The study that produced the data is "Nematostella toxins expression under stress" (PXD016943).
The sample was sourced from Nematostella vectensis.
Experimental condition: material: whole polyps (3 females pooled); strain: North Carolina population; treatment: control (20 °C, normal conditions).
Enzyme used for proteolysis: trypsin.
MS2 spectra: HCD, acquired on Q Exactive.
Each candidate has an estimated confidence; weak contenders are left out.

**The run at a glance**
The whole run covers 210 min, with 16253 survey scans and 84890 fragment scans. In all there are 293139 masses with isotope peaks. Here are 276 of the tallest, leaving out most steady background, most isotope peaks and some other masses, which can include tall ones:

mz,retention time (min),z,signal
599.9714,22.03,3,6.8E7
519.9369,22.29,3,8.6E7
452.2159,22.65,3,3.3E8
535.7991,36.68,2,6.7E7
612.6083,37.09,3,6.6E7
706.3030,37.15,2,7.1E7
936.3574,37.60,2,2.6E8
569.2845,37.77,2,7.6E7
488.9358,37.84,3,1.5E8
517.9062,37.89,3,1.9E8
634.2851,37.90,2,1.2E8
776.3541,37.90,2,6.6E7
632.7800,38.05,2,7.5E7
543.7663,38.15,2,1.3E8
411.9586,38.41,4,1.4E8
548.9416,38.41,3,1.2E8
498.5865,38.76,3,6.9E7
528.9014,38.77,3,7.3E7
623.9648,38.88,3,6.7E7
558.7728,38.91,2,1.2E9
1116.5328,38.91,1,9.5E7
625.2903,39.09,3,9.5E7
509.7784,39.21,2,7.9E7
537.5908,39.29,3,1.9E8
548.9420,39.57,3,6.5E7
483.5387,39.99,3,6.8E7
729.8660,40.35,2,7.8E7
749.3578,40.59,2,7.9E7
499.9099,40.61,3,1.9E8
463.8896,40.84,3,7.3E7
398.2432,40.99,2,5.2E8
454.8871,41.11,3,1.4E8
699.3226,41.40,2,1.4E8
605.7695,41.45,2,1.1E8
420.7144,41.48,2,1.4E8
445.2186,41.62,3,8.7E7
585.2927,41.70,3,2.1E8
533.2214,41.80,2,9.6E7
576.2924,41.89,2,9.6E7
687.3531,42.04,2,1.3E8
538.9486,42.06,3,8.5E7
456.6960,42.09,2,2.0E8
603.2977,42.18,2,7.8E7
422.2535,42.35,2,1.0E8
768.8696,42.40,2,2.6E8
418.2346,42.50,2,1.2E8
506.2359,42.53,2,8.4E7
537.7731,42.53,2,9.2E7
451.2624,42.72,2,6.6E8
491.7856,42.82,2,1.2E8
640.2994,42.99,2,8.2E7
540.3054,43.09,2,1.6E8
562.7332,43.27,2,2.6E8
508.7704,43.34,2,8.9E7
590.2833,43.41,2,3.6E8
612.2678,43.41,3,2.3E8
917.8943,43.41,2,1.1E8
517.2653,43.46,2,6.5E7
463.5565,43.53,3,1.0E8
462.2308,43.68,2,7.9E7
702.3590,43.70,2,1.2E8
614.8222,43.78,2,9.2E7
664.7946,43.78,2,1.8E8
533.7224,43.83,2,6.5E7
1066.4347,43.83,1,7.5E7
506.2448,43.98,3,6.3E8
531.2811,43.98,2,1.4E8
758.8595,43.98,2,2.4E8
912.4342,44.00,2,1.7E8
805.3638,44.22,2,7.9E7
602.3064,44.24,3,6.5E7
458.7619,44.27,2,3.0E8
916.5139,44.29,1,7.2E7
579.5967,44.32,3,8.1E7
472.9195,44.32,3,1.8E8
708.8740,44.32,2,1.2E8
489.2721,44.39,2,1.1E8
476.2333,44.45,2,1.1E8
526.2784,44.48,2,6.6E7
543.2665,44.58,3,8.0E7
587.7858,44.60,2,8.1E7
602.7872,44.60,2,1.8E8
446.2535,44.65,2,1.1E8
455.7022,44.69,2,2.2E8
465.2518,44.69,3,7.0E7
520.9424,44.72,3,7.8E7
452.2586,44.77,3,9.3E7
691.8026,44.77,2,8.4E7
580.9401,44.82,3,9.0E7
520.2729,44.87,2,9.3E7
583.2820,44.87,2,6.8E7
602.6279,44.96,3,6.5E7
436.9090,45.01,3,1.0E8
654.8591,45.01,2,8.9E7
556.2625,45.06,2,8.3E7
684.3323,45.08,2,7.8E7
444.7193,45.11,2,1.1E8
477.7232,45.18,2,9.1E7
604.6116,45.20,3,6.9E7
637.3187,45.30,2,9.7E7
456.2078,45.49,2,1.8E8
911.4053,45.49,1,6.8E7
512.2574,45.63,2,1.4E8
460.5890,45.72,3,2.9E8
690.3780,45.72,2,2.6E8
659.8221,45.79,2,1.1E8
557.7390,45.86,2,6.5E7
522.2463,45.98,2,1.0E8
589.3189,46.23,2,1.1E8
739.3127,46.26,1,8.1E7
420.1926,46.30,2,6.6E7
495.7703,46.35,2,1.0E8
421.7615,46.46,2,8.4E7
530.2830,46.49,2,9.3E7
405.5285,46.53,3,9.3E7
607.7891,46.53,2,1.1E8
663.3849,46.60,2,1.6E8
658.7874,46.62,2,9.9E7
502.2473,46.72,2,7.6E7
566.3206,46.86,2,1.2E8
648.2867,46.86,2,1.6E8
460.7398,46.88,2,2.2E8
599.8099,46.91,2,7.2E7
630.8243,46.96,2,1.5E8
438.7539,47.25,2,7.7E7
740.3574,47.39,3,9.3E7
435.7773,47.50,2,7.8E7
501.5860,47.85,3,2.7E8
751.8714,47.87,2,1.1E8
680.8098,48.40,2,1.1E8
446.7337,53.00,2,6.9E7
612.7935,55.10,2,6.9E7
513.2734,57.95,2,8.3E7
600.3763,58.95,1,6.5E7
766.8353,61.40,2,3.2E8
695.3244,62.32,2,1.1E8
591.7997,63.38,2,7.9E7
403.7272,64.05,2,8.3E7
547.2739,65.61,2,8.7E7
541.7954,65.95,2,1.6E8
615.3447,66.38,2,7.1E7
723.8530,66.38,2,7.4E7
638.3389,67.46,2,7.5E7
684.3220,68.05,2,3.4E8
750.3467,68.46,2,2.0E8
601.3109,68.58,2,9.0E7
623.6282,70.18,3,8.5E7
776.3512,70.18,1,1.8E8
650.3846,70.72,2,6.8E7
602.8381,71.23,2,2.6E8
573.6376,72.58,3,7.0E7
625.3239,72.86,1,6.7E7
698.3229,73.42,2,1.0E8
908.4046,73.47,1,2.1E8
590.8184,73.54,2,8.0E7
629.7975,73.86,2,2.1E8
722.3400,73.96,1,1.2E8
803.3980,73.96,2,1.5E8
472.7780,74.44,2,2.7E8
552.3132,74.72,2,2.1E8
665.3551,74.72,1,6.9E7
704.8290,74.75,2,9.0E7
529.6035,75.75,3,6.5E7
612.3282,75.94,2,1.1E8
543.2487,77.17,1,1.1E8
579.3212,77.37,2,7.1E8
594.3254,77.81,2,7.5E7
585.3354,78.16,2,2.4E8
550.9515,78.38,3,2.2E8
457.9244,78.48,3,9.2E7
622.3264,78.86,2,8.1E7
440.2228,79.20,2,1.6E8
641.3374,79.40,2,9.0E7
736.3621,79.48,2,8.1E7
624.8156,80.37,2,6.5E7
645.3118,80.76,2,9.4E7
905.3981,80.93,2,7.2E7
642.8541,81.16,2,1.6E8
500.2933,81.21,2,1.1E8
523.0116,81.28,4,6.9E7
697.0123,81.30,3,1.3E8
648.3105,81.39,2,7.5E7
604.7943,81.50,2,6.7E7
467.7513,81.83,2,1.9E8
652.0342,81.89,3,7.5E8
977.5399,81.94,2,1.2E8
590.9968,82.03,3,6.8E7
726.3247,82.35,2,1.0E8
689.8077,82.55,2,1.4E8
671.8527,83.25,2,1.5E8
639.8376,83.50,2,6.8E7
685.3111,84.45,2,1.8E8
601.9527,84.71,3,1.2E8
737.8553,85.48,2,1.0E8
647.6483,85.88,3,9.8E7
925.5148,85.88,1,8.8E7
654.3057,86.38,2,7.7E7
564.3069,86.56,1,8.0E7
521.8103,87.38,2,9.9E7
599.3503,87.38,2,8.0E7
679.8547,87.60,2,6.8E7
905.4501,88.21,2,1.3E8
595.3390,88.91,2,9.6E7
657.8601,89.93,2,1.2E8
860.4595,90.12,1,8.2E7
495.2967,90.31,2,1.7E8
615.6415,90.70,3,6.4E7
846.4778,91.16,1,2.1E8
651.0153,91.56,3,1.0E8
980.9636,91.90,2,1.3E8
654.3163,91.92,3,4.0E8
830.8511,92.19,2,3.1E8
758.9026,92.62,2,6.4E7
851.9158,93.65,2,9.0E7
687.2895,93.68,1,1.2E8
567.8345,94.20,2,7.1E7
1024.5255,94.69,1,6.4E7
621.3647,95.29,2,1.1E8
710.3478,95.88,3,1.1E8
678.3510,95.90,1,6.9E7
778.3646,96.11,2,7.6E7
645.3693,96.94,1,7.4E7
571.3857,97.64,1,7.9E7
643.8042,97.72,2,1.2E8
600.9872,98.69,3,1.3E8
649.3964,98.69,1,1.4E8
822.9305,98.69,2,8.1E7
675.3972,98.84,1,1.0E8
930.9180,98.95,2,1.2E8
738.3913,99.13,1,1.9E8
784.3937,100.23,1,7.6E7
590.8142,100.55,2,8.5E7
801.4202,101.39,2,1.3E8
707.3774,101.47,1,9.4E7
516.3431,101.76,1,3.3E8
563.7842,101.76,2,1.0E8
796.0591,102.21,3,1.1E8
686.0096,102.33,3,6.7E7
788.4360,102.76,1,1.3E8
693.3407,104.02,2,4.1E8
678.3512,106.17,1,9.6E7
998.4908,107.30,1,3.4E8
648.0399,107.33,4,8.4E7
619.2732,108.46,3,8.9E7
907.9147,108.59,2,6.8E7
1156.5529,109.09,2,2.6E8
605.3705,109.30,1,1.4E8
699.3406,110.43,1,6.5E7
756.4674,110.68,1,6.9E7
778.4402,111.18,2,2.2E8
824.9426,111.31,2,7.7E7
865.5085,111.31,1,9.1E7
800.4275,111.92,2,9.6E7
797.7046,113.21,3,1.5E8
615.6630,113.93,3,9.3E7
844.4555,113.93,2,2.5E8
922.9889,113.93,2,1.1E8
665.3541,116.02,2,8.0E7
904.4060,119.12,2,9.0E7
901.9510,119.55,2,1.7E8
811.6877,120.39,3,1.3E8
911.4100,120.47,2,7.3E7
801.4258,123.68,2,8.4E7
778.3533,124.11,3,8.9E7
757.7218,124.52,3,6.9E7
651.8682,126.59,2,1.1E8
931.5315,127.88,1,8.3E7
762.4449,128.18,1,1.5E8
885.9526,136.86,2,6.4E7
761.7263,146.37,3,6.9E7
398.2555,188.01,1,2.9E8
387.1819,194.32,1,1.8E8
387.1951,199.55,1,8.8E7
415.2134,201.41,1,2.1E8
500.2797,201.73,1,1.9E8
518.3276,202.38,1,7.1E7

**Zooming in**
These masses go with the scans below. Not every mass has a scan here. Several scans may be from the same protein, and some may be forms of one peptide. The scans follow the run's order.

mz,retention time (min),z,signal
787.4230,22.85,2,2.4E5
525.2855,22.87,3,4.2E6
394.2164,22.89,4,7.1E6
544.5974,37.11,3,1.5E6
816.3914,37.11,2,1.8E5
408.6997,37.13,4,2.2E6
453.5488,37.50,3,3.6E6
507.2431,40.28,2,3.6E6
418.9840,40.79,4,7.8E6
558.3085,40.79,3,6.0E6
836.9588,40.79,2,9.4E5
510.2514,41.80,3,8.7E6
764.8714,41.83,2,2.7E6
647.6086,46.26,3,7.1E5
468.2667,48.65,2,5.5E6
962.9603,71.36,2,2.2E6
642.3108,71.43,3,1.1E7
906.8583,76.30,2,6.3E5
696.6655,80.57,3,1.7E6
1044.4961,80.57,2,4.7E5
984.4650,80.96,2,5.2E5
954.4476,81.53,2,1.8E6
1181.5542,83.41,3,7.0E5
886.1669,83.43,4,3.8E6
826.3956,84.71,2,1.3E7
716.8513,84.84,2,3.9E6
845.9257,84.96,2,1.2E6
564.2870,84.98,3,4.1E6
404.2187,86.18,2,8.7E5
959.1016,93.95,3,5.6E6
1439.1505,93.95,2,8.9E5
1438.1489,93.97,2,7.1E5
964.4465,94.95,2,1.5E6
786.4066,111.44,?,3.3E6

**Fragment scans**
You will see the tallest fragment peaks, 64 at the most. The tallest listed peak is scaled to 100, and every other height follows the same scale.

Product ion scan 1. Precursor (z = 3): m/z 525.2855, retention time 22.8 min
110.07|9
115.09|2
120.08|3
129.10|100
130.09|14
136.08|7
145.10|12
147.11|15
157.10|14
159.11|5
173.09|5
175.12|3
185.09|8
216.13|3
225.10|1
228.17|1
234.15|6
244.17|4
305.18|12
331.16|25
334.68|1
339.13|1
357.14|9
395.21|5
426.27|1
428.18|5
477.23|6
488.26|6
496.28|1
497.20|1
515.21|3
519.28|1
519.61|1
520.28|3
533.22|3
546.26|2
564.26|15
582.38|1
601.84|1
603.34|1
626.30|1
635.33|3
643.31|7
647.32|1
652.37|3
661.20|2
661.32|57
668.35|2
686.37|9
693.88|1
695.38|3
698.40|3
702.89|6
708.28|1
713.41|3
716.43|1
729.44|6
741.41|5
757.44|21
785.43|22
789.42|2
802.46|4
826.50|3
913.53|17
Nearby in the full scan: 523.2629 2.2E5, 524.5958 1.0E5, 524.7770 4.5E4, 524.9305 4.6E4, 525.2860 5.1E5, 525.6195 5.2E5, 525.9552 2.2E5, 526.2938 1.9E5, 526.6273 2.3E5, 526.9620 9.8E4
Assigned peaks: y1 +K at 147.11; y2 +S at 234.15; y3 +A at 305.18; y5 +GD at 477.23; y6 +S at 564.26; y7 +P at 661.32; y7++ at 331.16; y8 +K at 789.42; y8++ at 395.21; y13++ at 695.38; y14+++ +P at 496.28; b2 +SP at 185.09; b4 +FR at 488.26; b6 +PT at 686.37; b7 +V at 785.43; b8 +K at 913.53; b12++ at 635.33; y1-H2O at 129.10; y1-NH3 at 130.09; y2-H2O at 216.13; y6-H2O at 546.26; y7-H2O at 643.31; b6-H2O at 668.35; b6-H2O++ at 334.68; a2 at 157.10; a7 at 757.44; p-H2O+++ at 519.28; p-NH3+++ at 519.61; internal VK at 228.17; internal PSGD at 357.14; internal PTVK at 426.27; internal PSGDA at 428.18; internal PSGDAS at 515.21; internal PFRPTV at 698.40; F immonium at 120.08
Proposed sequence: SPFRPTVKPSGDASK (prob. 0.99)
From: Calponin-homology (CH) domain-containing protein (NEMVEDRAFT_v1g239614, A7RNL3)

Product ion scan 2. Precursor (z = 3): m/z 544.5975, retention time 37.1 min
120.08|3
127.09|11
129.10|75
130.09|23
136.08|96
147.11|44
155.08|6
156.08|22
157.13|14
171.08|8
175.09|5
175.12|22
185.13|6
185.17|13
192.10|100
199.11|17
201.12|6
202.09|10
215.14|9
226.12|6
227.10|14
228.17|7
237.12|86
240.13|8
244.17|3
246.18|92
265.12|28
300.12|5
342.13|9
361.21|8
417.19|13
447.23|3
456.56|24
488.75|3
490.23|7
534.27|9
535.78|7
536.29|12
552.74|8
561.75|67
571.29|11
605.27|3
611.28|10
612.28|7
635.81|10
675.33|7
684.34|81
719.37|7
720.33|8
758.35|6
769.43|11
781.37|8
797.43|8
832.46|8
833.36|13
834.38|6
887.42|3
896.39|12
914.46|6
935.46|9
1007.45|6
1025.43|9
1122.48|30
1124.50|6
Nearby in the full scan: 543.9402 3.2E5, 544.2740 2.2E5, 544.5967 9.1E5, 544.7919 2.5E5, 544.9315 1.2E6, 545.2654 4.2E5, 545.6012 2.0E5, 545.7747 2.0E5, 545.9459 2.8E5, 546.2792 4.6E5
Assigned peaks: y1 +K at 147.11; y2 +V at 246.18; y3 +D at 361.21; y10++ at 571.29; y11++ +E at 635.81; y12++ +P at 684.34; y12+++ at 456.56; b2 +YT at 265.12; y1-H2O at 129.10; y1-NH3 at 130.09; y2-H2O at 228.17; y12-H2O++ at 675.33; a2 at 237.12; internal TP at 199.11; internal PE at 227.10; internal PED at 342.13; Y immonium at 136.08
Proposed sequence: YTPEDEGRHSVDVK (prob. 0.90)
From: Calponin-homology (CH) domain-containing protein (NEMVEDRAFT_v1g239614, A7RNL3)

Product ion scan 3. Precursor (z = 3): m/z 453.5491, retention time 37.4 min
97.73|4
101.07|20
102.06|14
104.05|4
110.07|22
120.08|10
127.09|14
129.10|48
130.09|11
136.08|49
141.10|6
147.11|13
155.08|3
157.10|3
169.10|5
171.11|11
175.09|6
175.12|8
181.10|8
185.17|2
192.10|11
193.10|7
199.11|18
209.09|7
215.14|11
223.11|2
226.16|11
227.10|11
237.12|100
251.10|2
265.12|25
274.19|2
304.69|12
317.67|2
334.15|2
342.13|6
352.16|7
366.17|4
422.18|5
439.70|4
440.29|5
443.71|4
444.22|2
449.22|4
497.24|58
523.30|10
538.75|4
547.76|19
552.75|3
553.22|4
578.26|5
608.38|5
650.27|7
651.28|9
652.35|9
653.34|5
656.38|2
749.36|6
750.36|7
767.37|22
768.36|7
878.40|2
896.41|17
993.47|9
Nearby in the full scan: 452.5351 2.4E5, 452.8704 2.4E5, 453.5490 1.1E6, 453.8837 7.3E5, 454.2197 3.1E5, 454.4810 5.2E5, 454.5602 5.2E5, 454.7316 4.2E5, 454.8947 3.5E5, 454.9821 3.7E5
Assigned peaks: y1 +K at 147.11; y4 +GRY at 523.30; y6 +DE at 767.37; y7 +E at 896.41; y8 +P at 993.47; y8++ at 497.24; y9++ +T at 547.76; b2 +TY at 265.12; b3 +T at 366.17; y1-H2O at 129.10; y1-NH3 at 130.09; y5-H2O++ at 317.67; y6-H2O at 749.36; y7-H2O at 878.40; y7-H2O++ at 439.70; y9-H2O++ at 538.75; a2 at 237.12; internal TP-CO at 171.11; internal TP-H2O at 181.10; internal TP at 199.11; internal PE-H2O at 209.09; internal PE at 227.10; internal PED at 342.13; E immonium at 102.06; Y immonium at 136.08
Proposed sequence: TYTPEDEGRYK (prob. 0.99)
From: Calponin-homology (CH) domain-containing protein (NEMVEDRAFT_v1g239614, A7RNL3)

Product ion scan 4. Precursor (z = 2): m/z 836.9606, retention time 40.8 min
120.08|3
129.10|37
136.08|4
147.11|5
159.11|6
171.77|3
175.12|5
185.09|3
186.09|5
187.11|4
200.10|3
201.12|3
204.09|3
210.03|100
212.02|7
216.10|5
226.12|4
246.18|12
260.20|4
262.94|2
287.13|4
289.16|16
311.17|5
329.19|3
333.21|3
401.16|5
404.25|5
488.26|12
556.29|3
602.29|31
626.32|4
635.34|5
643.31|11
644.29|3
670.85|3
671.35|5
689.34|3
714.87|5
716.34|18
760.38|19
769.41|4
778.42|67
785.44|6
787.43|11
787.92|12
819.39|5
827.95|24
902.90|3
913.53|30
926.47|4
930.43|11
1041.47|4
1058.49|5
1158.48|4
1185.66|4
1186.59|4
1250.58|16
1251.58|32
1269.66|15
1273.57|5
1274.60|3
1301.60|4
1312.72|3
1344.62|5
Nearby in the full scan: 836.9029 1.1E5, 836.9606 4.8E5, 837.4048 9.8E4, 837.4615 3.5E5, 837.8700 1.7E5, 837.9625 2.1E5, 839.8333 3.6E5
Against scan 1, this peptide measures about 99.07 Da heavier. The peaks in common include that scan's b2, b4, b7, b8 and b12++. Moved by the same mass: that scan's y1 to 246.18 (y2 here), y2 to 333.21 (y3 here), y3 to 404.25 (y4 here), y7 to 760.38 (y8 here).
Assigned peaks: y2 +KV at 246.18; y3 +S at 333.21; y4 +A at 404.25; y8 at 760.38; y12 at 1185.66; b2 +SP at 185.09; b4 +FR at 488.26; b7 +PTV at 785.44; b8 +K at 913.53; b12 at 1269.66; b12++ at 635.34; b13++ +A at 670.85; b15++ +SK at 778.42; b15-H2O++ at 769.41; p-H2O++ at 827.95; F immonium at 120.08; b13++ 13C at 671.35
Proposed sequence: SPFRPTVKPSGDASKV (prob. 0.99)
From: Calponin-homology (CH) domain-containing protein (NEMVEDRAFT_v1g239614, A7RNL3)

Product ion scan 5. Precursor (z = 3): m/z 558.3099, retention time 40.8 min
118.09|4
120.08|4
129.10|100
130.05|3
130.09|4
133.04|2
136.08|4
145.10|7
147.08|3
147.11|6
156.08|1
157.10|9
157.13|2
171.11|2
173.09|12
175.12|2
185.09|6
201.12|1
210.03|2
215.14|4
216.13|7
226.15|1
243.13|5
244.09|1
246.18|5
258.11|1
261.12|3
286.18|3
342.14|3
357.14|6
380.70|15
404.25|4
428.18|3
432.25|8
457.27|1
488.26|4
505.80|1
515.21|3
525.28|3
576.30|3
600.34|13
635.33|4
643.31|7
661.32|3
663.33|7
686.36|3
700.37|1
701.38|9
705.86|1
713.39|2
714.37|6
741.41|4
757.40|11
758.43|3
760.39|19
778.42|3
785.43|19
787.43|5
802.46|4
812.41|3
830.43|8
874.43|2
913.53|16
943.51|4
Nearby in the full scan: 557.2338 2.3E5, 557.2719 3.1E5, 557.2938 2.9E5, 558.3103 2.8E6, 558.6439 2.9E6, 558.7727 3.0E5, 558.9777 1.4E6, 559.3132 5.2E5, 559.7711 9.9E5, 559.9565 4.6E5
Same neutral mass as scan 4, at another charge and at about the same time. Shared peaks include that scan's b4, b7, b8, b12++, b15++, y2, y4 and y8.
Assigned peaks: y1 +V at 118.09; y2 +K at 246.18; y4 +AS at 404.25; y6 +GD at 576.30; y7 +S at 663.33; y8 +P at 760.39; y8++ at 380.70; b2 +SP at 185.09; b4 +FR at 488.26; b6 +PT at 686.36; b7 +V at 785.43; b8 +K at 913.53; b8++ at 457.27; b9++ +P at 505.80; b12++ +SGD at 635.33; b14++ +AS at 714.37; b15++ +K at 778.42; b14-NH3++ at 705.86; a2 at 157.10; internal GDA at 244.09; internal PSGD at 357.14; internal PSGDA at 428.18; internal PSGDAS at 515.21; F immonium at 120.08
Proposed sequence: SPFRPTVKPSGDASKV (prob. 0.99)
From: Calponin-homology (CH) domain-containing protein (NEMVEDRAFT_v1g239614, A7RNL3)

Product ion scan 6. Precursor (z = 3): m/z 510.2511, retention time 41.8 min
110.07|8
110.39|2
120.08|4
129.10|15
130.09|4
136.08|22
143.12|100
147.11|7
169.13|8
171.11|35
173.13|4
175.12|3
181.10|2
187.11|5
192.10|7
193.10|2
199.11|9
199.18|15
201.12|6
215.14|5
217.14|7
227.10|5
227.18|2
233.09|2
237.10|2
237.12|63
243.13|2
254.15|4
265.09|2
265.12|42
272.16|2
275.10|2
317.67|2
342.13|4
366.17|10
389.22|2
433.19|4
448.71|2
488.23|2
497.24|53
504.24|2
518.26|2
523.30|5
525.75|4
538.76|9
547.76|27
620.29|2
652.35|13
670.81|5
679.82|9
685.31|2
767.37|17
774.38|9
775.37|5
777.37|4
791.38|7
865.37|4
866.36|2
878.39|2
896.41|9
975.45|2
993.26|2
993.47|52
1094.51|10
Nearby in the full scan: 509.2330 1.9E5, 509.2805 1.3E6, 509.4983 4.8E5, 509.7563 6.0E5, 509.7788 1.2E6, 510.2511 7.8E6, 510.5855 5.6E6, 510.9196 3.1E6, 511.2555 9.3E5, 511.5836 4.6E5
Against scan 3, the neutral mass is about 170.11 Da heavier. The peaks in common include that scan's y1, y4, y6, y7, y8, y8++ and y9++.
Assigned peaks: y1 +K at 147.11; y4 +GRY at 523.30; y5 +E at 652.35; y6 +D at 767.37; y7 +E at 896.41; y7++ at 448.71; y8 +P at 993.47; y8++ at 497.24; y9 +T at 1094.51; y9++ at 547.76; y11++ +TY at 679.82; b2 +AV at 171.11; b3 +T at 272.16; y1-H2O at 129.10; y1-NH3 at 130.09; y5-H2O++ at 317.67; y7-H2O at 878.39; y8-H2O at 975.45; y8-H2O++ at 488.23; y9-H2O++ at 538.76; y10-H2O++ at 620.29; y11-H2O++ at 670.81; b3-H2O at 254.15; b5-H2O at 518.26; a2 at 143.12; p-H2O+++ at 504.24; internal VT-CO at 173.13; internal TP-H2O at 181.10; internal TP at 199.11; internal VT at 201.12; internal PE at 227.10; internal TY-CO at 237.12; internal TY at 265.12; internal PED at 342.13; internal TYT at 366.17; Y immonium at 136.08
Proposed sequence: AVTYTPEDEGRYK (prob. 0.99)
From: Calponin-homology (CH) domain-containing protein (NEMVEDRAFT_v1g239614, A7RNL3)

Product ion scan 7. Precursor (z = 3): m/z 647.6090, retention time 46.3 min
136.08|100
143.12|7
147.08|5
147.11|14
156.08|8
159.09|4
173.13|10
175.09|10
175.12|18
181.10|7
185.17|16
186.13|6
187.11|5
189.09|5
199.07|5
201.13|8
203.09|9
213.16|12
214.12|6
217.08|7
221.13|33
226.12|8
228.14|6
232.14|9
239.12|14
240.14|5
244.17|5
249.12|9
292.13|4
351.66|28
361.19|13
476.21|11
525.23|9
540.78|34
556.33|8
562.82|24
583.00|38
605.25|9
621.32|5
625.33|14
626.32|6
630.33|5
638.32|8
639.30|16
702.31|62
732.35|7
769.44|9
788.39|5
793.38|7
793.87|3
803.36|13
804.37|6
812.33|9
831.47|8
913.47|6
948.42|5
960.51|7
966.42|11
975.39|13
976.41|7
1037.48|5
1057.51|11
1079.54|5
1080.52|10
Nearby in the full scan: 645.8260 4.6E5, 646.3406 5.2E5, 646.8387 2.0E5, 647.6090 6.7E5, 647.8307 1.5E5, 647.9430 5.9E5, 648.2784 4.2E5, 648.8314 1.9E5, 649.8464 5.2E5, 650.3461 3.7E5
Assigned peaks: y1 +R at 175.12; y2 +G at 232.14; y3 +E at 361.19; y3++ at 181.10; y4 +D at 476.21; y5 +E at 605.25; y6 +P at 702.31; y6++ at 351.66; y7 +T at 803.36; y8 +Y at 966.42; b7 at 812.33; b8 +Y at 975.39; y8-H2O at 948.42; b2-H2O at 226.12; Y immonium at 136.08
Proposed sequence: KDGTYSC(+57.02)YYTPEDEGR (prob. 0.99)
From: Calponin-homology (CH) domain-containing protein (NEMVEDRAFT_v1g239614, A7RNL3)

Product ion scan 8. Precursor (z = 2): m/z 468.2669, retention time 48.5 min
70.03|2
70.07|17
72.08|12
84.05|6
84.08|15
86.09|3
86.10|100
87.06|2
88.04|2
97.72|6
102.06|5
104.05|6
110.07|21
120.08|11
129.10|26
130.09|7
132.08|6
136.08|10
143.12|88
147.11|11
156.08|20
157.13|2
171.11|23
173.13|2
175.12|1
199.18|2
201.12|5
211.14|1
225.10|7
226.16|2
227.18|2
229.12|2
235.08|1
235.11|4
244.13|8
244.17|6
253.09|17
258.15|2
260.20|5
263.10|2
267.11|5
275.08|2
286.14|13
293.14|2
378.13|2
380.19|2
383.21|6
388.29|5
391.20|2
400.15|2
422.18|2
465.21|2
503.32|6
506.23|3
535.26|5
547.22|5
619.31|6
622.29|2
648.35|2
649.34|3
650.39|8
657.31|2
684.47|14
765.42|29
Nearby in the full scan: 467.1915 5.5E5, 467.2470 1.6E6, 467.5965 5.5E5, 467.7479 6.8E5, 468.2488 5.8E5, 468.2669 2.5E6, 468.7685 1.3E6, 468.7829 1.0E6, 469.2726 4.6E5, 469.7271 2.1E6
Assigned peaks: y1 +K at 147.11; y2 +I at 260.20; y3 +K at 388.29; y4 +D at 503.32; y5 +F at 650.39; y6 +D at 765.42; y6++ at 383.21; b2 +GL at 171.11; b3 +D at 286.14; y1-H2O at 129.10; y1-NH3 at 130.09; a2 at 143.12; a3 at 258.15; internal LD-CO at 201.12; internal LD at 229.12; internal DF-CO at 235.11; internal DK at 244.13; internal DF at 263.10; internal DFD at 378.13; internal FDK at 391.20; internal DFDK at 506.23; K-NH3 immonium at 84.08; L/I immonium at 86.10; D immonium at 88.04; F immonium at 120.08
Proposed sequence: GLDFDKIK (prob. 0.99)
From: Calponin-homology (CH) domain-containing protein (NEMVEDRAFT_v1g239614, A7RNL3)

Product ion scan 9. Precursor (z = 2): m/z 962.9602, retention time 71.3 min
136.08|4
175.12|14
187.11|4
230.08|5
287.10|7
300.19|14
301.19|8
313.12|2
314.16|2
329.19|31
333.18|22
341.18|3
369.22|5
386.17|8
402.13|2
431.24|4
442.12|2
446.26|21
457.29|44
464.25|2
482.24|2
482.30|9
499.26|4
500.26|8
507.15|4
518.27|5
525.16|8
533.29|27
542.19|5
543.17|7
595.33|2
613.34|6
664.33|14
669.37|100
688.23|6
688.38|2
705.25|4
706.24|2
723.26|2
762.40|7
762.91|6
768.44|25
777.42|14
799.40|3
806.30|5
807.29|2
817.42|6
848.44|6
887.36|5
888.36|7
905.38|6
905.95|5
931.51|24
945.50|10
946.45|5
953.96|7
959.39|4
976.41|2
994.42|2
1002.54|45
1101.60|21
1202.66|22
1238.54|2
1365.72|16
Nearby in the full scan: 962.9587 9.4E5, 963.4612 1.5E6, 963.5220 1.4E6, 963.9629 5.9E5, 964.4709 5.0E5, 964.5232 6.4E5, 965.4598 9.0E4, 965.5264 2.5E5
Assigned peaks: y1 +R at 175.12; y3 +PG at 329.19; y4 +K at 457.29; y6 +PD at 669.37; y7 +V at 768.44; y8 +Y at 931.51; y9 +A at 1002.54; y10 +V at 1101.60; y11 +T at 1202.66; y12 +Y at 1365.72; y14++ +GT at 762.40; b2 +DN at 230.08; b3 +G at 287.10; b4 +D at 402.13; b7 +GTY at 723.26; b10 +TVA at 994.42; b5-NH3 at 442.12; b6-H2O at 542.19; b6-NH3 at 543.17; b7-H2O at 705.25; b8-H2O at 806.30; b10-H2O at 976.41; b12-H2O at 1238.54; p-H2O++ at 953.96; internal PDK at 341.18; Y immonium at 136.08
Proposed sequence: DNGDGTYTVAYVPDKPGR (prob. 0.99)
From: Calponin-homology (CH) domain-containing protein (NEMVEDRAFT_v1g239614, A7RNL3)

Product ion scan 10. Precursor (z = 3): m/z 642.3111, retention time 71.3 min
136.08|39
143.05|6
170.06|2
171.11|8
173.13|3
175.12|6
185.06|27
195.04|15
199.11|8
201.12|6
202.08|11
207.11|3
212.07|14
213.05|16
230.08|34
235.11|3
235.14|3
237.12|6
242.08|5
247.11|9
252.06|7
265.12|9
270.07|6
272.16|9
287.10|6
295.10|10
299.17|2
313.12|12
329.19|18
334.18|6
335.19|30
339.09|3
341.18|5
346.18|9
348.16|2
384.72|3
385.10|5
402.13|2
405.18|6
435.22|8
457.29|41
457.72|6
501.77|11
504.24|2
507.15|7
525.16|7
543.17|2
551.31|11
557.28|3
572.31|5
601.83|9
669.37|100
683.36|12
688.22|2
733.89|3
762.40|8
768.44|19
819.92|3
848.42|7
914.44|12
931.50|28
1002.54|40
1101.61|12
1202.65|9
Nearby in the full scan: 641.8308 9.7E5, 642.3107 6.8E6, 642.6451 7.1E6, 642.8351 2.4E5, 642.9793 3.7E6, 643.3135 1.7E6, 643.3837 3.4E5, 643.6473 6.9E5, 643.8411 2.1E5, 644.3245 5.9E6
The same neutral mass as scan 9, at another charge and at about the same time. Recurring here: that scan's y4, y6, y7, y8, y9, y10, y11 and y14++.
Assigned peaks: y1 +R at 175.12; y3 +PG at 329.19; y4 +K at 457.29; y5 +D at 572.31; y6 +P at 669.37; y6++ at 335.19; y7 +V at 768.44; y7++ at 384.72; y8 +Y at 931.50; y9 +A at 1002.54; y9++ at 501.77; y10 +V at 1101.61; y10++ at 551.31; y11 +T at 1202.65; y11++ at 601.83; y12++ +Y at 683.36; y13++ +T at 733.89; y14++ +G at 762.40; y15++ +D at 819.92; y16++ +G at 848.42; b2 +DN at 230.08; b3 +G at 287.10; b4 +D at 402.13; b2-H2O at 212.07; b2-NH3 at 213.05; b3-NH3 at 270.07; b4-NH3 at 385.10; b6-NH3 at 543.17; a2 at 202.08; internal VA at 171.11; internal TV-CO at 173.13; internal TV at 201.12; internal AY-CO at 207.11; internal AY at 235.11; internal TY-CO at 237.12; internal TY-H2O at 247.11; internal TY at 265.12; internal TVA at 272.16; internal VAY at 334.18; internal PDK at 341.18; internal YTVA at 435.22; Y immonium at 136.08
Proposed sequence: DNGDGTYTVAYVPDKPGR (prob. 0.99)
From: Calponin-homology (CH) domain-containing protein (NEMVEDRAFT_v1g239614, A7RNL3)

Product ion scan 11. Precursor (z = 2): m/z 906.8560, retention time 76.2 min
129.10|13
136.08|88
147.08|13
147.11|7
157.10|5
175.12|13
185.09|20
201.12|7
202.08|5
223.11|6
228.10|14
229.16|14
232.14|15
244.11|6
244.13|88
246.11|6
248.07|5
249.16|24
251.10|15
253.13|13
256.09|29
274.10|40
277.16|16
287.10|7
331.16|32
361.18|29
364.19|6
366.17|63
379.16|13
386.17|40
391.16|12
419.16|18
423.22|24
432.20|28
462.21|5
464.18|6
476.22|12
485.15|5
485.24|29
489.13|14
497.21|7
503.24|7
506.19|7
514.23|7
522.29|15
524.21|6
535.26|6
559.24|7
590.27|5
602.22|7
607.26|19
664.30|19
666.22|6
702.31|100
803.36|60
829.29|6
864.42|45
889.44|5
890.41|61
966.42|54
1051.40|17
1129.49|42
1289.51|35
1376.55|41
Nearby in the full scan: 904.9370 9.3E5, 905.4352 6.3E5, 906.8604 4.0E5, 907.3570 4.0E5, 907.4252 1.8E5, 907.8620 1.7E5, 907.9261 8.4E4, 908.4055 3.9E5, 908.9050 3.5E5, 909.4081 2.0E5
Compared with scan 7, this peptide measures about 128.11 Da lighter. The peaks in common include scan 7's y1, y2, y3, y4, y6, y7 and y8.
Assigned peaks: y1 +R at 175.12; y2 +G at 232.14; y3 +E at 361.18; y4 +D at 476.22; y6 +PE at 702.31; y7 +T at 803.36; y8 +Y at 966.42; y9 +Y at 1129.49; y10 +C(+57.02) at 1289.51; y11 +S at 1376.55; b3 +DGT at 274.10; b3-H2O at 256.09; b4-H2O at 419.16; b5-H2O at 506.19; b6-H2O at 666.22; b7-H2O at 829.29; a3 at 246.11; internal YS-CO at 223.11; internal SC(+57.02) at 248.07; internal YS at 251.10; Y immonium at 136.08
Proposed sequence: DGTYSC(+57.02)YYTPEDEGR (prob. 0.90)
From: Calponin-homology (CH) domain-containing protein (NEMVEDRAFT_v1g239614, A7RNL3)

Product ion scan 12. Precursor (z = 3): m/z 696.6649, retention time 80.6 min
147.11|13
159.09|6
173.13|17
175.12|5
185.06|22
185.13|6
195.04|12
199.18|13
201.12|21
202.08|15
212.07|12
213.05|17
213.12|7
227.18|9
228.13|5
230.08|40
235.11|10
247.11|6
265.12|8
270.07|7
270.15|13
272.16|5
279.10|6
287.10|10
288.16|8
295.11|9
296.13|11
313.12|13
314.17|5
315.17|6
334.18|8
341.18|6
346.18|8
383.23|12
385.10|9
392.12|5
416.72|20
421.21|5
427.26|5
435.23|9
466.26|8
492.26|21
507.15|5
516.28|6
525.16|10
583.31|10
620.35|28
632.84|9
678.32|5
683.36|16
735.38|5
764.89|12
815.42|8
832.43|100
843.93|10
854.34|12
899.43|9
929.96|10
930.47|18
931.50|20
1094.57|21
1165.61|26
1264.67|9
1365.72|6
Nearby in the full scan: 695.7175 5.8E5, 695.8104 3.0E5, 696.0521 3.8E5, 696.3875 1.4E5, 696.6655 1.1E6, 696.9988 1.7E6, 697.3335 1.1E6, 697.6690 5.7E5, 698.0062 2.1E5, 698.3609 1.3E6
Relative to scan 10, this peptide measures about 163.06 Da heavier. Shared peaks include scan 10's b2 and b3. Moved by the same mass, divided by the ion's charge: that scan's y3 to 492.26 (y4 here), y4 to 620.35 (y5 here), y5 to 735.38 (y6 here), y6 to 832.43 (y7 here), y6++ to 416.72 (y7++ here).
Assigned peaks: y4 at 492.26; y5 +K at 620.35; y6 +D at 735.38; y7 +P at 832.43; y7++ at 416.72; y8 +V at 931.50; y8++ at 466.26; y9 +Y at 1094.57; y10 +A at 1165.61; y10++ at 583.31; y11 +V at 1264.67; y11++ at 632.84; y12 +T at 1365.72; y12++ at 683.36; y13++ +Y at 764.89; y14++ +T at 815.42; y15++ +G at 843.93; y17++ +GD at 929.96; b2 +DN at 230.08; b3 +G at 287.10; b2-H2O at 212.07; b2-NH3 at 213.05; b3-NH3 at 270.07; b4-NH3 at 385.10; a2 at 202.08; internal TV-CO at 173.13; internal TV at 201.12; internal AY at 235.11; internal TY-H2O at 247.11; internal TY at 265.12; internal TVA at 272.16; internal VAY at 334.18; internal PDK at 341.18; internal YTVA at 435.23
Proposed sequence: DNGDGTYTVAYVPDKPGRY (prob. 0.99)
From: Calponin-homology (CH) domain-containing protein (NEMVEDRAFT_v1g239614, A7RNL3)

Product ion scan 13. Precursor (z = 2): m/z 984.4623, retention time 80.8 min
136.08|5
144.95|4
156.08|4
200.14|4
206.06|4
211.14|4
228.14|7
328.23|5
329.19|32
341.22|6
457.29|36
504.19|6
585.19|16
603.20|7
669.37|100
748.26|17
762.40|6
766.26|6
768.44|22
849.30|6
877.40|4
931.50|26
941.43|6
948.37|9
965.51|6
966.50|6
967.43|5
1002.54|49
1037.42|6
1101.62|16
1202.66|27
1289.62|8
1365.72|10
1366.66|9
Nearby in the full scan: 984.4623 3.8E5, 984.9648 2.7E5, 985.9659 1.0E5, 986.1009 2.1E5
Against scan 10, this peptide measures about 43.00 Da heavier. The peaks in common include that scan's y4, y6, y7, y8, y9, y10, y11 and y14++.
Assigned peaks: y3 +PGR at 329.19; y4 +K at 457.29; y6 +PD at 669.37; y7 +V at 768.44; y8 +Y at 931.50; y9 +A at 1002.54; y10 +V at 1101.62; y11 +T at 1202.66; y12 +Y at 1365.72; y14++ +GT at 762.40; b6 at 603.20; b7 +Y at 766.26; b10 +TVA at 1037.42; b6-H2O at 585.19; b7-H2O at 748.26; b8-H2O at 849.30; b9-H2O at 948.37; Y immonium at 136.08
Proposed sequence: (+43.01)-DNGDGTYTVAYVPDKPGR (prob. 0.80)
From: Calponin-homology (CH) domain-containing protein (NEMVEDRAFT_v1g239614, A7RNL3), if the peptide is right

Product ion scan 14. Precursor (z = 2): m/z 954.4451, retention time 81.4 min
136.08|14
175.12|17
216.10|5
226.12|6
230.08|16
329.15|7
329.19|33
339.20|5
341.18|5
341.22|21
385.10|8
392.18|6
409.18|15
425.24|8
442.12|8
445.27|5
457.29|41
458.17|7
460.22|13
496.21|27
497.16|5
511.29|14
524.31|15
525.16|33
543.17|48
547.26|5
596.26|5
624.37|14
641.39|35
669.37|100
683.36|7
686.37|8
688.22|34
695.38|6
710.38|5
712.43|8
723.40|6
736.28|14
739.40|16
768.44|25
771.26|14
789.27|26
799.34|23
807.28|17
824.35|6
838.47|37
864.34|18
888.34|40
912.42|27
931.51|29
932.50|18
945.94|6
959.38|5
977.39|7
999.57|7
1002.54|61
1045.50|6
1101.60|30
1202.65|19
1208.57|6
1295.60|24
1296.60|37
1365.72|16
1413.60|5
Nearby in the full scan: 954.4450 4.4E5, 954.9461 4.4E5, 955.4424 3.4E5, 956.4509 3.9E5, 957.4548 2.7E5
Assigned peaks: y1 +R at 175.12; y3 +PG at 329.19; y4 +K at 457.29; y6 +PD at 669.37; y7 +V at 768.44; y8 +Y at 931.51; y9 +A at 1002.54; y10 +V at 1101.60; y11 +T at 1202.65; y12 +Y at 1365.72; y12++ at 683.36; b4 at 385.10; b5 +G at 442.12; b6 +T at 543.17; b8 +YT at 807.28; b10 +VA at 977.39; b6-H2O at 525.16; b7-H2O at 688.22; b8-H2O at 789.27; b9-H2O at 888.34; b10-H2O at 959.38; p-NH3++ at 945.94; internal GDG at 230.08; internal PDK at 341.18; Y immonium at 136.08
Proposed sequence: DN(-17.03)GDGTYTVAYVPDKPGR (prob. 0.35)
From: Calponin-homology (CH) domain-containing protein (NEMVEDRAFT_v1g239614, A7RNL3), if the peptide is right

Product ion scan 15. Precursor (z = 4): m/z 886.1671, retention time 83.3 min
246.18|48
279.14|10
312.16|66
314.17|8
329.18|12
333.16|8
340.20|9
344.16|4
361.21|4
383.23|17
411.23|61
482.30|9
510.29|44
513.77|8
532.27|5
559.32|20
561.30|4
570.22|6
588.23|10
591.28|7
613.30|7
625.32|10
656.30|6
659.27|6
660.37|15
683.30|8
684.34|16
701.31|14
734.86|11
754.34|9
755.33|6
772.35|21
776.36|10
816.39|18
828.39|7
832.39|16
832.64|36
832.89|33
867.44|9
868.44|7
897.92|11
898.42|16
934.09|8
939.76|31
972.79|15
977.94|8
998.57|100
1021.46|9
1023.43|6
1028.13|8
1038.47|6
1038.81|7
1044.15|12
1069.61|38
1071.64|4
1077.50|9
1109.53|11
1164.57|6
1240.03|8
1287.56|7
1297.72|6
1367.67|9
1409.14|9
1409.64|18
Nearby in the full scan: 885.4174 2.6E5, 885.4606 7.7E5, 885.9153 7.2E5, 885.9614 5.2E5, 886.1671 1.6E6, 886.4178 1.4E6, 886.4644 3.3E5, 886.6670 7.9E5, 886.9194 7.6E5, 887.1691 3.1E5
Assigned peaks: y2 +VK at 246.18; y3 +D at 361.21; y9++ at 513.77; y12 +PED at 1367.67; y12++ at 684.34; y13++ +T at 734.86; y14++ +Y at 816.39; y15++ +Y at 897.92; y16++ +C(+57.02) at 977.94; y17++ +S at 1021.46; y24++ at 1409.14; y24+++ at 939.76; y25+++ +V at 972.79; y27+++ +DV at 1044.15; y29+++ +PV at 1109.53; y29++++ at 832.39; b3 +DVP at 312.16; b4 +V at 411.23; b6 +DV at 625.32; a4 at 383.23; internal VDV at 314.17; internal PNK at 340.20; internal PVDVV at 510.29; internal PNKDGT at 613.30; y29++++ 13C at 832.64; y29++++ 13C2 at 832.89; y15++ 13C at 898.42; y24++ 13C at 1409.64
Proposed sequence: DVPVDVVPNKDGTYSC(+57.02)YYTPEDEGRHSVDVK as its M+1 isotope (prob. 0.65) or DVPVDVVPN(+0.98)KDGTYSC(+57.02)YYTPEDEGRHSVDVK (prob. 0.20)
From: Calponin-homology (CH) domain-containing protein (NEMVEDRAFT_v1g239614, A7RNL3)

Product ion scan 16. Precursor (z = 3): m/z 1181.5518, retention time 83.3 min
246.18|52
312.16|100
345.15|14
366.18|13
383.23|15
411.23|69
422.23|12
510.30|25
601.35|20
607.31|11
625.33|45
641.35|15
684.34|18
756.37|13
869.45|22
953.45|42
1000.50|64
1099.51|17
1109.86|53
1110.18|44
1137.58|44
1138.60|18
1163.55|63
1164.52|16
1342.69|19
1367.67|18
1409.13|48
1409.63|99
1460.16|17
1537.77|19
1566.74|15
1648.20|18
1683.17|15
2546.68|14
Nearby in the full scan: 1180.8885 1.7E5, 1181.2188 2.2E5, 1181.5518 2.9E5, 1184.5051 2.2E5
Assigned peaks: y2 +VK at 246.18; y12 at 1367.67; y12++ at 684.34; y24++ at 1409.13; b3 +DVP at 312.16; b4 +V at 411.23; b6 +DV at 625.33; b6-H2O at 607.31; a4 at 383.23; internal PVDVV at 510.30; y24++ 13C at 1409.63
Proposed sequence: DVPVDVVPNKDGTYSC(+57.02)YYTPEDEGRHSVDVK as its M+2 isotope (prob. 0.35) or DVPVDVVPN(+0.98)KDGTYSC(+57.02)YYTPEDEGRHSVDVK as its M+1 isotope (prob. 0.25)
From: Calponin-homology (CH) domain-containing protein (NEMVEDRAFT_v1g239614, A7RNL3), if the peptide is right

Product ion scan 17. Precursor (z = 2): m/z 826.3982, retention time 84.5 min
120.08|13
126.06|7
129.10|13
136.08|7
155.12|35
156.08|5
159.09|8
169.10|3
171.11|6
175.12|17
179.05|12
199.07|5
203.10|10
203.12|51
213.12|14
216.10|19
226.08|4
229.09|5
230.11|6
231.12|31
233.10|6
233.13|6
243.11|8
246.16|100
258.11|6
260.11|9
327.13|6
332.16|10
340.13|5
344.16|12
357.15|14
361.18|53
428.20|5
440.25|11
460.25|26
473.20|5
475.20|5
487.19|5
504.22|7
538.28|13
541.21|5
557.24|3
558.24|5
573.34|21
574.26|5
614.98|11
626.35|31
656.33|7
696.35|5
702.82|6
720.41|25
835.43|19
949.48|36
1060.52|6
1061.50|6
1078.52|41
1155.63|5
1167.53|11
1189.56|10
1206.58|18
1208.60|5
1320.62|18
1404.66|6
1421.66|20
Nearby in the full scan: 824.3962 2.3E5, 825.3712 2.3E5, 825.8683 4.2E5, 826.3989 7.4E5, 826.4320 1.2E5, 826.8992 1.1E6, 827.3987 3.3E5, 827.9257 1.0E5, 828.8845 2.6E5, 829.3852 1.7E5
Assigned peaks: y1 +R at 175.12; y2 +A at 246.16; y3 +D at 361.18; y4 +V at 460.25; y5 +L at 573.34; y6 +F at 720.41; y7 +D at 835.43; y8 +N at 949.48; y9 +E at 1078.52; y10 +Q at 1206.58; y11 +N at 1320.62; y12 +T at 1421.66; b2 +VM at 231.12; b3 +T at 332.16; b5 +NQ at 574.26; y3-NH3 at 344.16; y9-H2O at 1060.52; y9-NH3 at 1061.50; y10-NH3 at 1189.56; y12-NH3++ at 702.82; b4-H2O at 428.20; b5-NH3 at 557.24; a2 at 203.12; internal TN at 216.10; internal QE-CO at 230.11; internal MT at 233.10; internal NQ at 243.11; internal QE at 258.11; internal TNQE at 473.20; internal MTNQ at 475.20; F immonium at 120.08
Proposed sequence: VMTNQENDFLVDAR (prob. 0.99)
From: Calponin-homology (CH) domain-containing protein (NEMVEDRAFT_v1g239614, A7RNL3)

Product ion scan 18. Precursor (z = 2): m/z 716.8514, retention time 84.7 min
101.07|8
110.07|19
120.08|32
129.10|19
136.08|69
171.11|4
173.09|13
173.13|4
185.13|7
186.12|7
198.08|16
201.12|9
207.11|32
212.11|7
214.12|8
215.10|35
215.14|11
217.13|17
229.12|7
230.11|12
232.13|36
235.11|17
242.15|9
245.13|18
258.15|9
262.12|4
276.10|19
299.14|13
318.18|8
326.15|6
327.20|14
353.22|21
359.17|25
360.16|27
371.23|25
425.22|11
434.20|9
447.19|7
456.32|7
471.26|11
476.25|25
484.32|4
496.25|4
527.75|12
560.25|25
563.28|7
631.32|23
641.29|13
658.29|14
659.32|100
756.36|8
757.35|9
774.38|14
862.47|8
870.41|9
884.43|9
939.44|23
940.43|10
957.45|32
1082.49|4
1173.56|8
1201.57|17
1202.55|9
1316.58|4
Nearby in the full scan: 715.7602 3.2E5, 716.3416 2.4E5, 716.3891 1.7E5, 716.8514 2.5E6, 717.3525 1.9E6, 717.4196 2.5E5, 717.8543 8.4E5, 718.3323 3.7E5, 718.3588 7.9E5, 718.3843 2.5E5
Assigned peaks: y2 +NV at 232.13; y4 +PF at 476.25; y5 +S at 563.28; y7 +PN at 774.38; b2 +YA at 235.11; b5 +STH at 560.25; b6 +V at 659.32; b7 +P at 756.36; b8 +N at 870.41; b9 +S at 957.45; b10++ +P at 527.75; b11 +F at 1201.57; y2-H2O at 214.12; y2-NH3 at 215.10; y7-NH3 at 757.35; b6-H2O at 641.29; b9-H2O at 939.44; b9-NH3 at 940.43; a2 at 207.11; a6 at 631.32; internal PN at 212.11; internal PF-CO at 217.13; internal PF at 245.13; internal FN at 262.12; internal PNS at 299.14; internal STH at 326.15; internal PFN at 359.17; internal STHV at 425.22; H immonium at 110.07; F immonium at 120.08; Y immonium at 136.08
Proposed sequence: YASTHVPNSPFNV (prob. 0.99)
From: Calponin-homology (CH) domain-containing protein (NEMVEDRAFT_v1g239614, A7RNL3)

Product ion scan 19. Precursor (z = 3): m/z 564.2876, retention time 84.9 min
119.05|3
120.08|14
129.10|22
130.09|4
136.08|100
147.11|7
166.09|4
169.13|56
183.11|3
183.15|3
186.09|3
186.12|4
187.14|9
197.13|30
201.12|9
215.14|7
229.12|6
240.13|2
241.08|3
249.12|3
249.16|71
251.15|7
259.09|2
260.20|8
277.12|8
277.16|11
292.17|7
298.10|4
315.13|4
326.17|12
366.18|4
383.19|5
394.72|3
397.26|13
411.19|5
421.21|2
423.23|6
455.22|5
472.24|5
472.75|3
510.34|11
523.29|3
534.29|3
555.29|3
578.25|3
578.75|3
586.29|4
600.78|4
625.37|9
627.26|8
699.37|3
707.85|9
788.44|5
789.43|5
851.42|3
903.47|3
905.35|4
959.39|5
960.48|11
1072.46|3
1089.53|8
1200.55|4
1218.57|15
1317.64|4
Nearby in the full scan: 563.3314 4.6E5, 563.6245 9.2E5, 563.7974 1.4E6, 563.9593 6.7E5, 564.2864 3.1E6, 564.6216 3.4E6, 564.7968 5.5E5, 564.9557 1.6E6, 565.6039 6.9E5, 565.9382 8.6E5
Assigned peaks: y1 +K at 147.11; y2 +I at 260.20; y3 +H at 397.26; y4 +I at 510.34; y5 +D at 625.37; y6 +Y at 788.44; y6++ at 394.72; y7 +D at 903.47; y8 +G at 960.48; y9 +E at 1089.53; y10 +E at 1218.57; y11 +V at 1317.64; y12++ +P at 707.85; b2 +YI at 277.16; y1-H2O at 129.10; y1-NH3 at 130.09; y8-NH3++ at 472.24; y10-H2O at 1200.55; y10-H2O++ at 600.78; a2 at 249.16; internal PV-CO at 169.13; internal PV at 197.13; internal VE-CO at 201.12; internal VE at 229.12; internal EE-H2O at 241.08; internal IH at 251.15; internal EE at 259.09; internal PVE at 326.17; internal DIH at 366.18; internal PVEE at 455.22; internal PVEEGD at 627.26; Y immonium at 136.08
Proposed sequence: YIPVEEGDYDIHIK (prob. 0.99)
From: Calponin-homology (CH) domain-containing protein (NEMVEDRAFT_v1g239614, A7RNL3)

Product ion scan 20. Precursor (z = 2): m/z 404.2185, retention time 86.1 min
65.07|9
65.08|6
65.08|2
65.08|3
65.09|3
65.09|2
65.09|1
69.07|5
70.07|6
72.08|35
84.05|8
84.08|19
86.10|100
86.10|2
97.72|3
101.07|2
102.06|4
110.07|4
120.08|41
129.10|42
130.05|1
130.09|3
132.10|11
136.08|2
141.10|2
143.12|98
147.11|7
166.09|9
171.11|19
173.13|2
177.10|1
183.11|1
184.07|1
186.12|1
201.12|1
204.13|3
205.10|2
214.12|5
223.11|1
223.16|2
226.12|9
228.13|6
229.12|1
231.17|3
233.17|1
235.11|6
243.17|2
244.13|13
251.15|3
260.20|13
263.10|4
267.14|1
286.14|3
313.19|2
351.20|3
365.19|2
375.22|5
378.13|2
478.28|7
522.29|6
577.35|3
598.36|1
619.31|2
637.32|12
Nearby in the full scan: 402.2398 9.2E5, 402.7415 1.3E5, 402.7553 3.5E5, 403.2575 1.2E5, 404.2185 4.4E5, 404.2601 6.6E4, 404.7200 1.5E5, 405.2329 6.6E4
Against scan 8, the neutral mass is about 128.10 Da lighter. The peaks in common include scan 8's b2 and b3. Shifted by that mass: that scan's y2 to 132.10 (y1 here), y3 to 260.20 (y2 here), y4 to 375.22 (y3 here), y5 to 522.29 (y4 here), y6 to 637.32 (y5 here).
Assigned peaks: y1 +I at 132.10; y2 +K at 260.20; y3 +D at 375.22; y4 +F at 522.29; y5 +D at 637.32; b2 +GL at 171.11; b3 +D at 286.14; y2-NH3 at 243.17; y5-H2O at 619.31; a2 at 143.12; internal LD-CO at 201.12; internal LD at 229.12; internal DF-CO at 235.11; internal DK at 244.13; internal DF at 263.10; internal DFD at 378.13; K-NH3 immonium at 84.08; L/I immonium at 86.10; F immonium at 120.08
Proposed sequence: GLDFDKI (prob. 0.95)
From: Calponin-homology (CH) domain-containing protein (NEMVEDRAFT_v1g239614, A7RNL3)

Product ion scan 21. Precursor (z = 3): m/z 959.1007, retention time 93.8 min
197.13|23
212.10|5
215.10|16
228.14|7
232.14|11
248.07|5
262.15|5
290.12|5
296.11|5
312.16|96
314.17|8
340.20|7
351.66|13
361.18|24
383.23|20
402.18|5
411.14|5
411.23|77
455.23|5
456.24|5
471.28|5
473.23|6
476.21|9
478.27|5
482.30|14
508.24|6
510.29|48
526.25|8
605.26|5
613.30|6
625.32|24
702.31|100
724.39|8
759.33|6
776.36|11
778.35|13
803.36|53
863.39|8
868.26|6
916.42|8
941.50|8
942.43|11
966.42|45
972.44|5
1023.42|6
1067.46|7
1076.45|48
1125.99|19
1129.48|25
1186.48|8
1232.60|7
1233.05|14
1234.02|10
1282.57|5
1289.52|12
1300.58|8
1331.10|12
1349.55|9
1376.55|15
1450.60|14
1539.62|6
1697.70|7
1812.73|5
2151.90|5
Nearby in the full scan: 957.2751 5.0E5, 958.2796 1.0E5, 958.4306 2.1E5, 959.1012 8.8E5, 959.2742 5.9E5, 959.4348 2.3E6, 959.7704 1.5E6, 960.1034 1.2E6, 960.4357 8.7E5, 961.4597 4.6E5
Compared with scan 7, this peptide measures about 934.48 Da heavier. Recurring here: scan 7's y2, y3, y4, y5, y6, y6++, y7 and y8.
Assigned peaks: y2 +GR at 232.14; y3 +E at 361.18; y4 +D at 476.21; y5 +E at 605.26; y6 +P at 702.31; y6++ at 351.66; y7 +T at 803.36; y7++ at 402.18; y8 +Y at 966.42; y9 +Y at 1129.48; y10 +C(+57.02) at 1289.52; y11 +S at 1376.55; y12 +Y at 1539.62; y15 +DGT at 1812.73; y18 +PNK at 2151.90; y18++ at 1076.45; y19++ +V at 1125.99; y21++ +DV at 1233.05; y22++ +V at 1282.57; y23++ +P at 1331.10; b2 +DV at 215.10; b3 +P at 312.16; b4 +V at 411.23; b5 +D at 526.25; b6 +V at 625.32; b7 +V at 724.39; y18-H2O++ at 1067.46; b5-H2O at 508.24; a4 at 383.23; internal VP at 197.13; internal PN at 212.10; internal SC(+57.02) at 248.07; internal VDV at 314.17; internal PNK at 340.20; internal YSC(+57.02) at 411.14; internal PNKD at 455.23; internal PVDVV at 510.29; internal PNKDGT at 613.30
Proposed sequence: DVPVDVVPNKDGTYSC(+57.02)YYTPEDEGR (prob. 0.99)
From: Calponin-homology (CH) domain-containing protein (NEMVEDRAFT_v1g239614, A7RNL3)

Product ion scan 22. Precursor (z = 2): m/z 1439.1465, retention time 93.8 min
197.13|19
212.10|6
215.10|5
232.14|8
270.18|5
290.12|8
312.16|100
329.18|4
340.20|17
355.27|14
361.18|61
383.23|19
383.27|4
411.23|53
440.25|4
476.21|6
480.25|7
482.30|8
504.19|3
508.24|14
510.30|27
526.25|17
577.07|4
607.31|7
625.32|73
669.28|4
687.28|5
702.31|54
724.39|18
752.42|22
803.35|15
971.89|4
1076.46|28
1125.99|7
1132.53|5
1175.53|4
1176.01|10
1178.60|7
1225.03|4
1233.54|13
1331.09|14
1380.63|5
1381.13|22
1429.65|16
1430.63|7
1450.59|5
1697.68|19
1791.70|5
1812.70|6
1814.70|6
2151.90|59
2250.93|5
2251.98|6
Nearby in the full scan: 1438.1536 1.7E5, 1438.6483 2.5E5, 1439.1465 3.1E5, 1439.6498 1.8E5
Assigned peaks: y2 +GR at 232.14; y3 +E at 361.18; y4 +D at 476.21; y6 +PE at 702.31; y7 +T at 803.35; y14 at 1697.68; y15 +D at 1812.70; y18 +PNK at 2151.90; y18++ at 1076.46; y19 +V at 2250.93; y19++ at 1125.99; y20++ +V at 1175.53; y23++ +PVD at 1331.09; y24++ +V at 1380.63; b2 +DV at 215.10; b3 +P at 312.16; b4 +V at 411.23; b5 +D at 526.25; b6 +V at 625.32; b7 +V at 724.39; b11 at 1178.60; b5-H2O at 508.24; b6-H2O at 607.31; a4 at 383.23; p-NH3++ at 1429.65; internal VP at 197.13; internal PN at 212.10; internal PNK at 340.20; internal PVDVV at 510.30; y24++ 13C at 1381.13
Proposed sequence: DVPVDVVPNKDGTYSC(+57.02)YYTPEDEGR as its M+2 isotope (prob. 0.99)
From: Calponin-homology (CH) domain-containing protein (NEMVEDRAFT_v1g239614, A7RNL3)

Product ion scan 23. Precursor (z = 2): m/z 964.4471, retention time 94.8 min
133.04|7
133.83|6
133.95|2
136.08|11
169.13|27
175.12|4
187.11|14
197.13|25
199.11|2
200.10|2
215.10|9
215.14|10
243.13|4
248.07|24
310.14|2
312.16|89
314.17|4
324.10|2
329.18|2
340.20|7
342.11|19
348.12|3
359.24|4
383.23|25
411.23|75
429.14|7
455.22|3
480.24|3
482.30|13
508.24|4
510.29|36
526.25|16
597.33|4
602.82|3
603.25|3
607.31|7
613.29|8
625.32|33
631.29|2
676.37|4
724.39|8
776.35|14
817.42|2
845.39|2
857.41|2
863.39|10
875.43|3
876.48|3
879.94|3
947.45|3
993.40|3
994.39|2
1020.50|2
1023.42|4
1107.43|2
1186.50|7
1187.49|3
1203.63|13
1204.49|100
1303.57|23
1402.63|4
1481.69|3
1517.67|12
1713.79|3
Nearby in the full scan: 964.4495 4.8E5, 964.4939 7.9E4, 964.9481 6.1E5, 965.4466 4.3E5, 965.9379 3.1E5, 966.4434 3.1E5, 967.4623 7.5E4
Compared with scan 21, this peptide measures about 947.40 Da lighter. Shared peaks include that scan's b2, b3, b4, b5, b6 and b7. Shifted by that mass: scan 21's y10 to 342.11 (y2 here), y11 to 429.14 (y3 here), y18 to 1204.49 (y10 here).
Assigned peaks: y2 +C(+57.02)Y at 342.11; y3 +S at 429.14; y8 at 993.40; y10 +PN at 1204.49; y11 +V at 1303.57; y12 +V at 1402.63; y13 +D at 1517.67; y15 +PV at 1713.79; b2 +DV at 215.10; b3 +P at 312.16; b4 +V at 411.23; b5 +D at 526.25; b6 +V at 625.32; b7 +V at 724.39; y2-H2O at 324.10; b5-H2O at 508.24; b6-H2O at 607.31; a2 at 187.11; a4 at 383.23; internal VP-CO at 169.13; internal VP at 197.13; internal SC(+57.02) at 248.07; internal VDV at 314.17; internal PNK at 340.20; internal PNKD at 455.22; internal PVDVV at 510.29; internal PNKDGT at 613.29; C(cam) immonium at 133.04; Y immonium at 136.08
Proposed sequence: DVPVDVVPNKDGTYSC(+57.02)Y (prob. 0.99)
From: Calponin-homology (CH) domain-containing protein (NEMVEDRAFT_v1g239614, A7RNL3)

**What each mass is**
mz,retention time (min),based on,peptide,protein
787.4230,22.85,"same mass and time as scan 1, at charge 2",SPFRPTVKPSGDASK,Calponin-homology (CH) domain-containing protein (A7RNL3)
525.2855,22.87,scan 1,SPFRPTVKPSGDASK,Calponin-homology (CH) domain-containing protein (A7RNL3)
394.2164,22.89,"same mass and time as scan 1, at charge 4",SPFRPTVKPSGDASK,Calponin-homology (CH) domain-containing protein (A7RNL3)
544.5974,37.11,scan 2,YTPEDEGRHSVDVK,Calponin-homology (CH) domain-containing protein (A7RNL3)
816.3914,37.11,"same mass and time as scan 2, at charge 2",YTPEDEGRHSVDVK,Calponin-homology (CH) domain-containing protein (A7RNL3)
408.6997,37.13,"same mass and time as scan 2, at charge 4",YTPEDEGRHSVDVK,Calponin-homology (CH) domain-containing protein (A7RNL3)
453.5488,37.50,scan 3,TYTPEDEGRYK,Calponin-homology (CH) domain-containing protein (A7RNL3)
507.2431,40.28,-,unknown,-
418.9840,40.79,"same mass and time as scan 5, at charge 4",SPFRPTVKPSGDASKV,Calponin-homology (CH) domain-containing protein (A7RNL3)
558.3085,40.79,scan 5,SPFRPTVKPSGDASKV,Calponin-homology (CH) domain-containing protein (A7RNL3)
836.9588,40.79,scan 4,SPFRPTVKPSGDASKV,Calponin-homology (CH) domain-containing protein (A7RNL3)
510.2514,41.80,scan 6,AVTYTPEDEGRYK,Calponin-homology (CH) domain-containing protein (A7RNL3)
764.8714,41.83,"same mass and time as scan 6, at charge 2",AVTYTPEDEGRYK,Calponin-homology (CH) domain-containing protein (A7RNL3)
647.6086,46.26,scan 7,KDGTYSC(+57.02)YYTPEDEGR,Calponin-homology (CH) domain-containing protein (A7RNL3)
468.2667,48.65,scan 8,GLDFDKIK,Calponin-homology (CH) domain-containing protein (A7RNL3)
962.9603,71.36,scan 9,DNGDGTYTVAYVPDKPGR,Calponin-homology (CH) domain-containing protein (A7RNL3)
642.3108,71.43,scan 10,DNGDGTYTVAYVPDKPGR,Calponin-homology (CH) domain-containing protein (A7RNL3)
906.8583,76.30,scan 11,DGTYSC(+57.02)YYTPEDEGR,Calponin-homology (CH) domain-containing protein (A7RNL3)
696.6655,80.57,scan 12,DNGDGTYTVAYVPDKPGRY,Calponin-homology (CH) domain-containing protein (A7RNL3)
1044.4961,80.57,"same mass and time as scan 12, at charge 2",DNGDGTYTVAYVPDKPGRY,Calponin-homology (CH) domain-containing protein (A7RNL3)
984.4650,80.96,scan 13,(+43.01)-DNGDGTYTVAYVPDKPGR (uncertain),"Calponin-homology (CH) domain-containing protein (A7RNL3), if the peptide is right"
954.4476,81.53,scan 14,DN(-17.03)GDGTYTVAYVPDKPGR (only a guess),"Calponin-homology (CH) domain-containing protein (A7RNL3), if the peptide is right"
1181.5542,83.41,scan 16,DVPVDVVPNKDGTYSC(+57.02)YYTPEDEGRHSVDVK as its M+2 isotope (only a guess),"Calponin-homology (CH) domain-containing protein (A7RNL3), if the peptide is right"
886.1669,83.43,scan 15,DVPVDVVPNKDGTYSC(+57.02)YYTPEDEGRHSVDVK as its M+1 isotope (uncertain),Calponin-homology (CH) domain-containing protein (A7RNL3)
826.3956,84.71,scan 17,VMTNQENDFLVDAR,Calponin-homology (CH) domain-containing protein (A7RNL3)
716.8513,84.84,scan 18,YASTHVPNSPFNV,Calponin-homology (CH) domain-containing protein (A7RNL3)
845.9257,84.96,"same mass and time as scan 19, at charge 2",YIPVEEGDYDIHIK,Calponin-homology (CH) domain-containing protein (A7RNL3)
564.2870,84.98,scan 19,YIPVEEGDYDIHIK,Calponin-homology (CH) domain-containing protein (A7RNL3)
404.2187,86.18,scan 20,GLDFDKI,Calponin-homology (CH) domain-containing protein (A7RNL3)
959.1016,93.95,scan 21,DVPVDVVPNKDGTYSC(+57.02)YYTPEDEGR,Calponin-homology (CH) domain-containing protein (A7RNL3)
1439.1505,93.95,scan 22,DVPVDVVPNKDGTYSC(+57.02)YYTPEDEGR as its M+2 isotope,Calponin-homology (CH) domain-containing protein (A7RNL3)
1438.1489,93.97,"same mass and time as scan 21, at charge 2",DVPVDVVPNKDGTYSC(+57.02)YYTPEDEGR,Calponin-homology (CH) domain-containing protein (A7RNL3)
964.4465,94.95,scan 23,DVPVDVVPNKDGTYSC(+57.02)Y,Calponin-homology (CH) domain-containing protein (A7RNL3)
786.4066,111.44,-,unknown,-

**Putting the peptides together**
- Scans 1, 2, 3, 4, 5, 6, 7, 8, 9, 10, 11, 12, 15, 17, 18, 19, 20, 21, 22 and 23: 17 peptides of Calponin-homology (CH) domain-containing protein (NEMVEDRAFT_v1g239614, A7RNL3). These scans cover residues 1637-1650, 1733-1745, 1750-1762, 1822-1840, 1854-1869, 1880-1893, 1911-1941 and 1959-1966 of its 3367 residues. Scans 13, 14 and 16 may belong here too.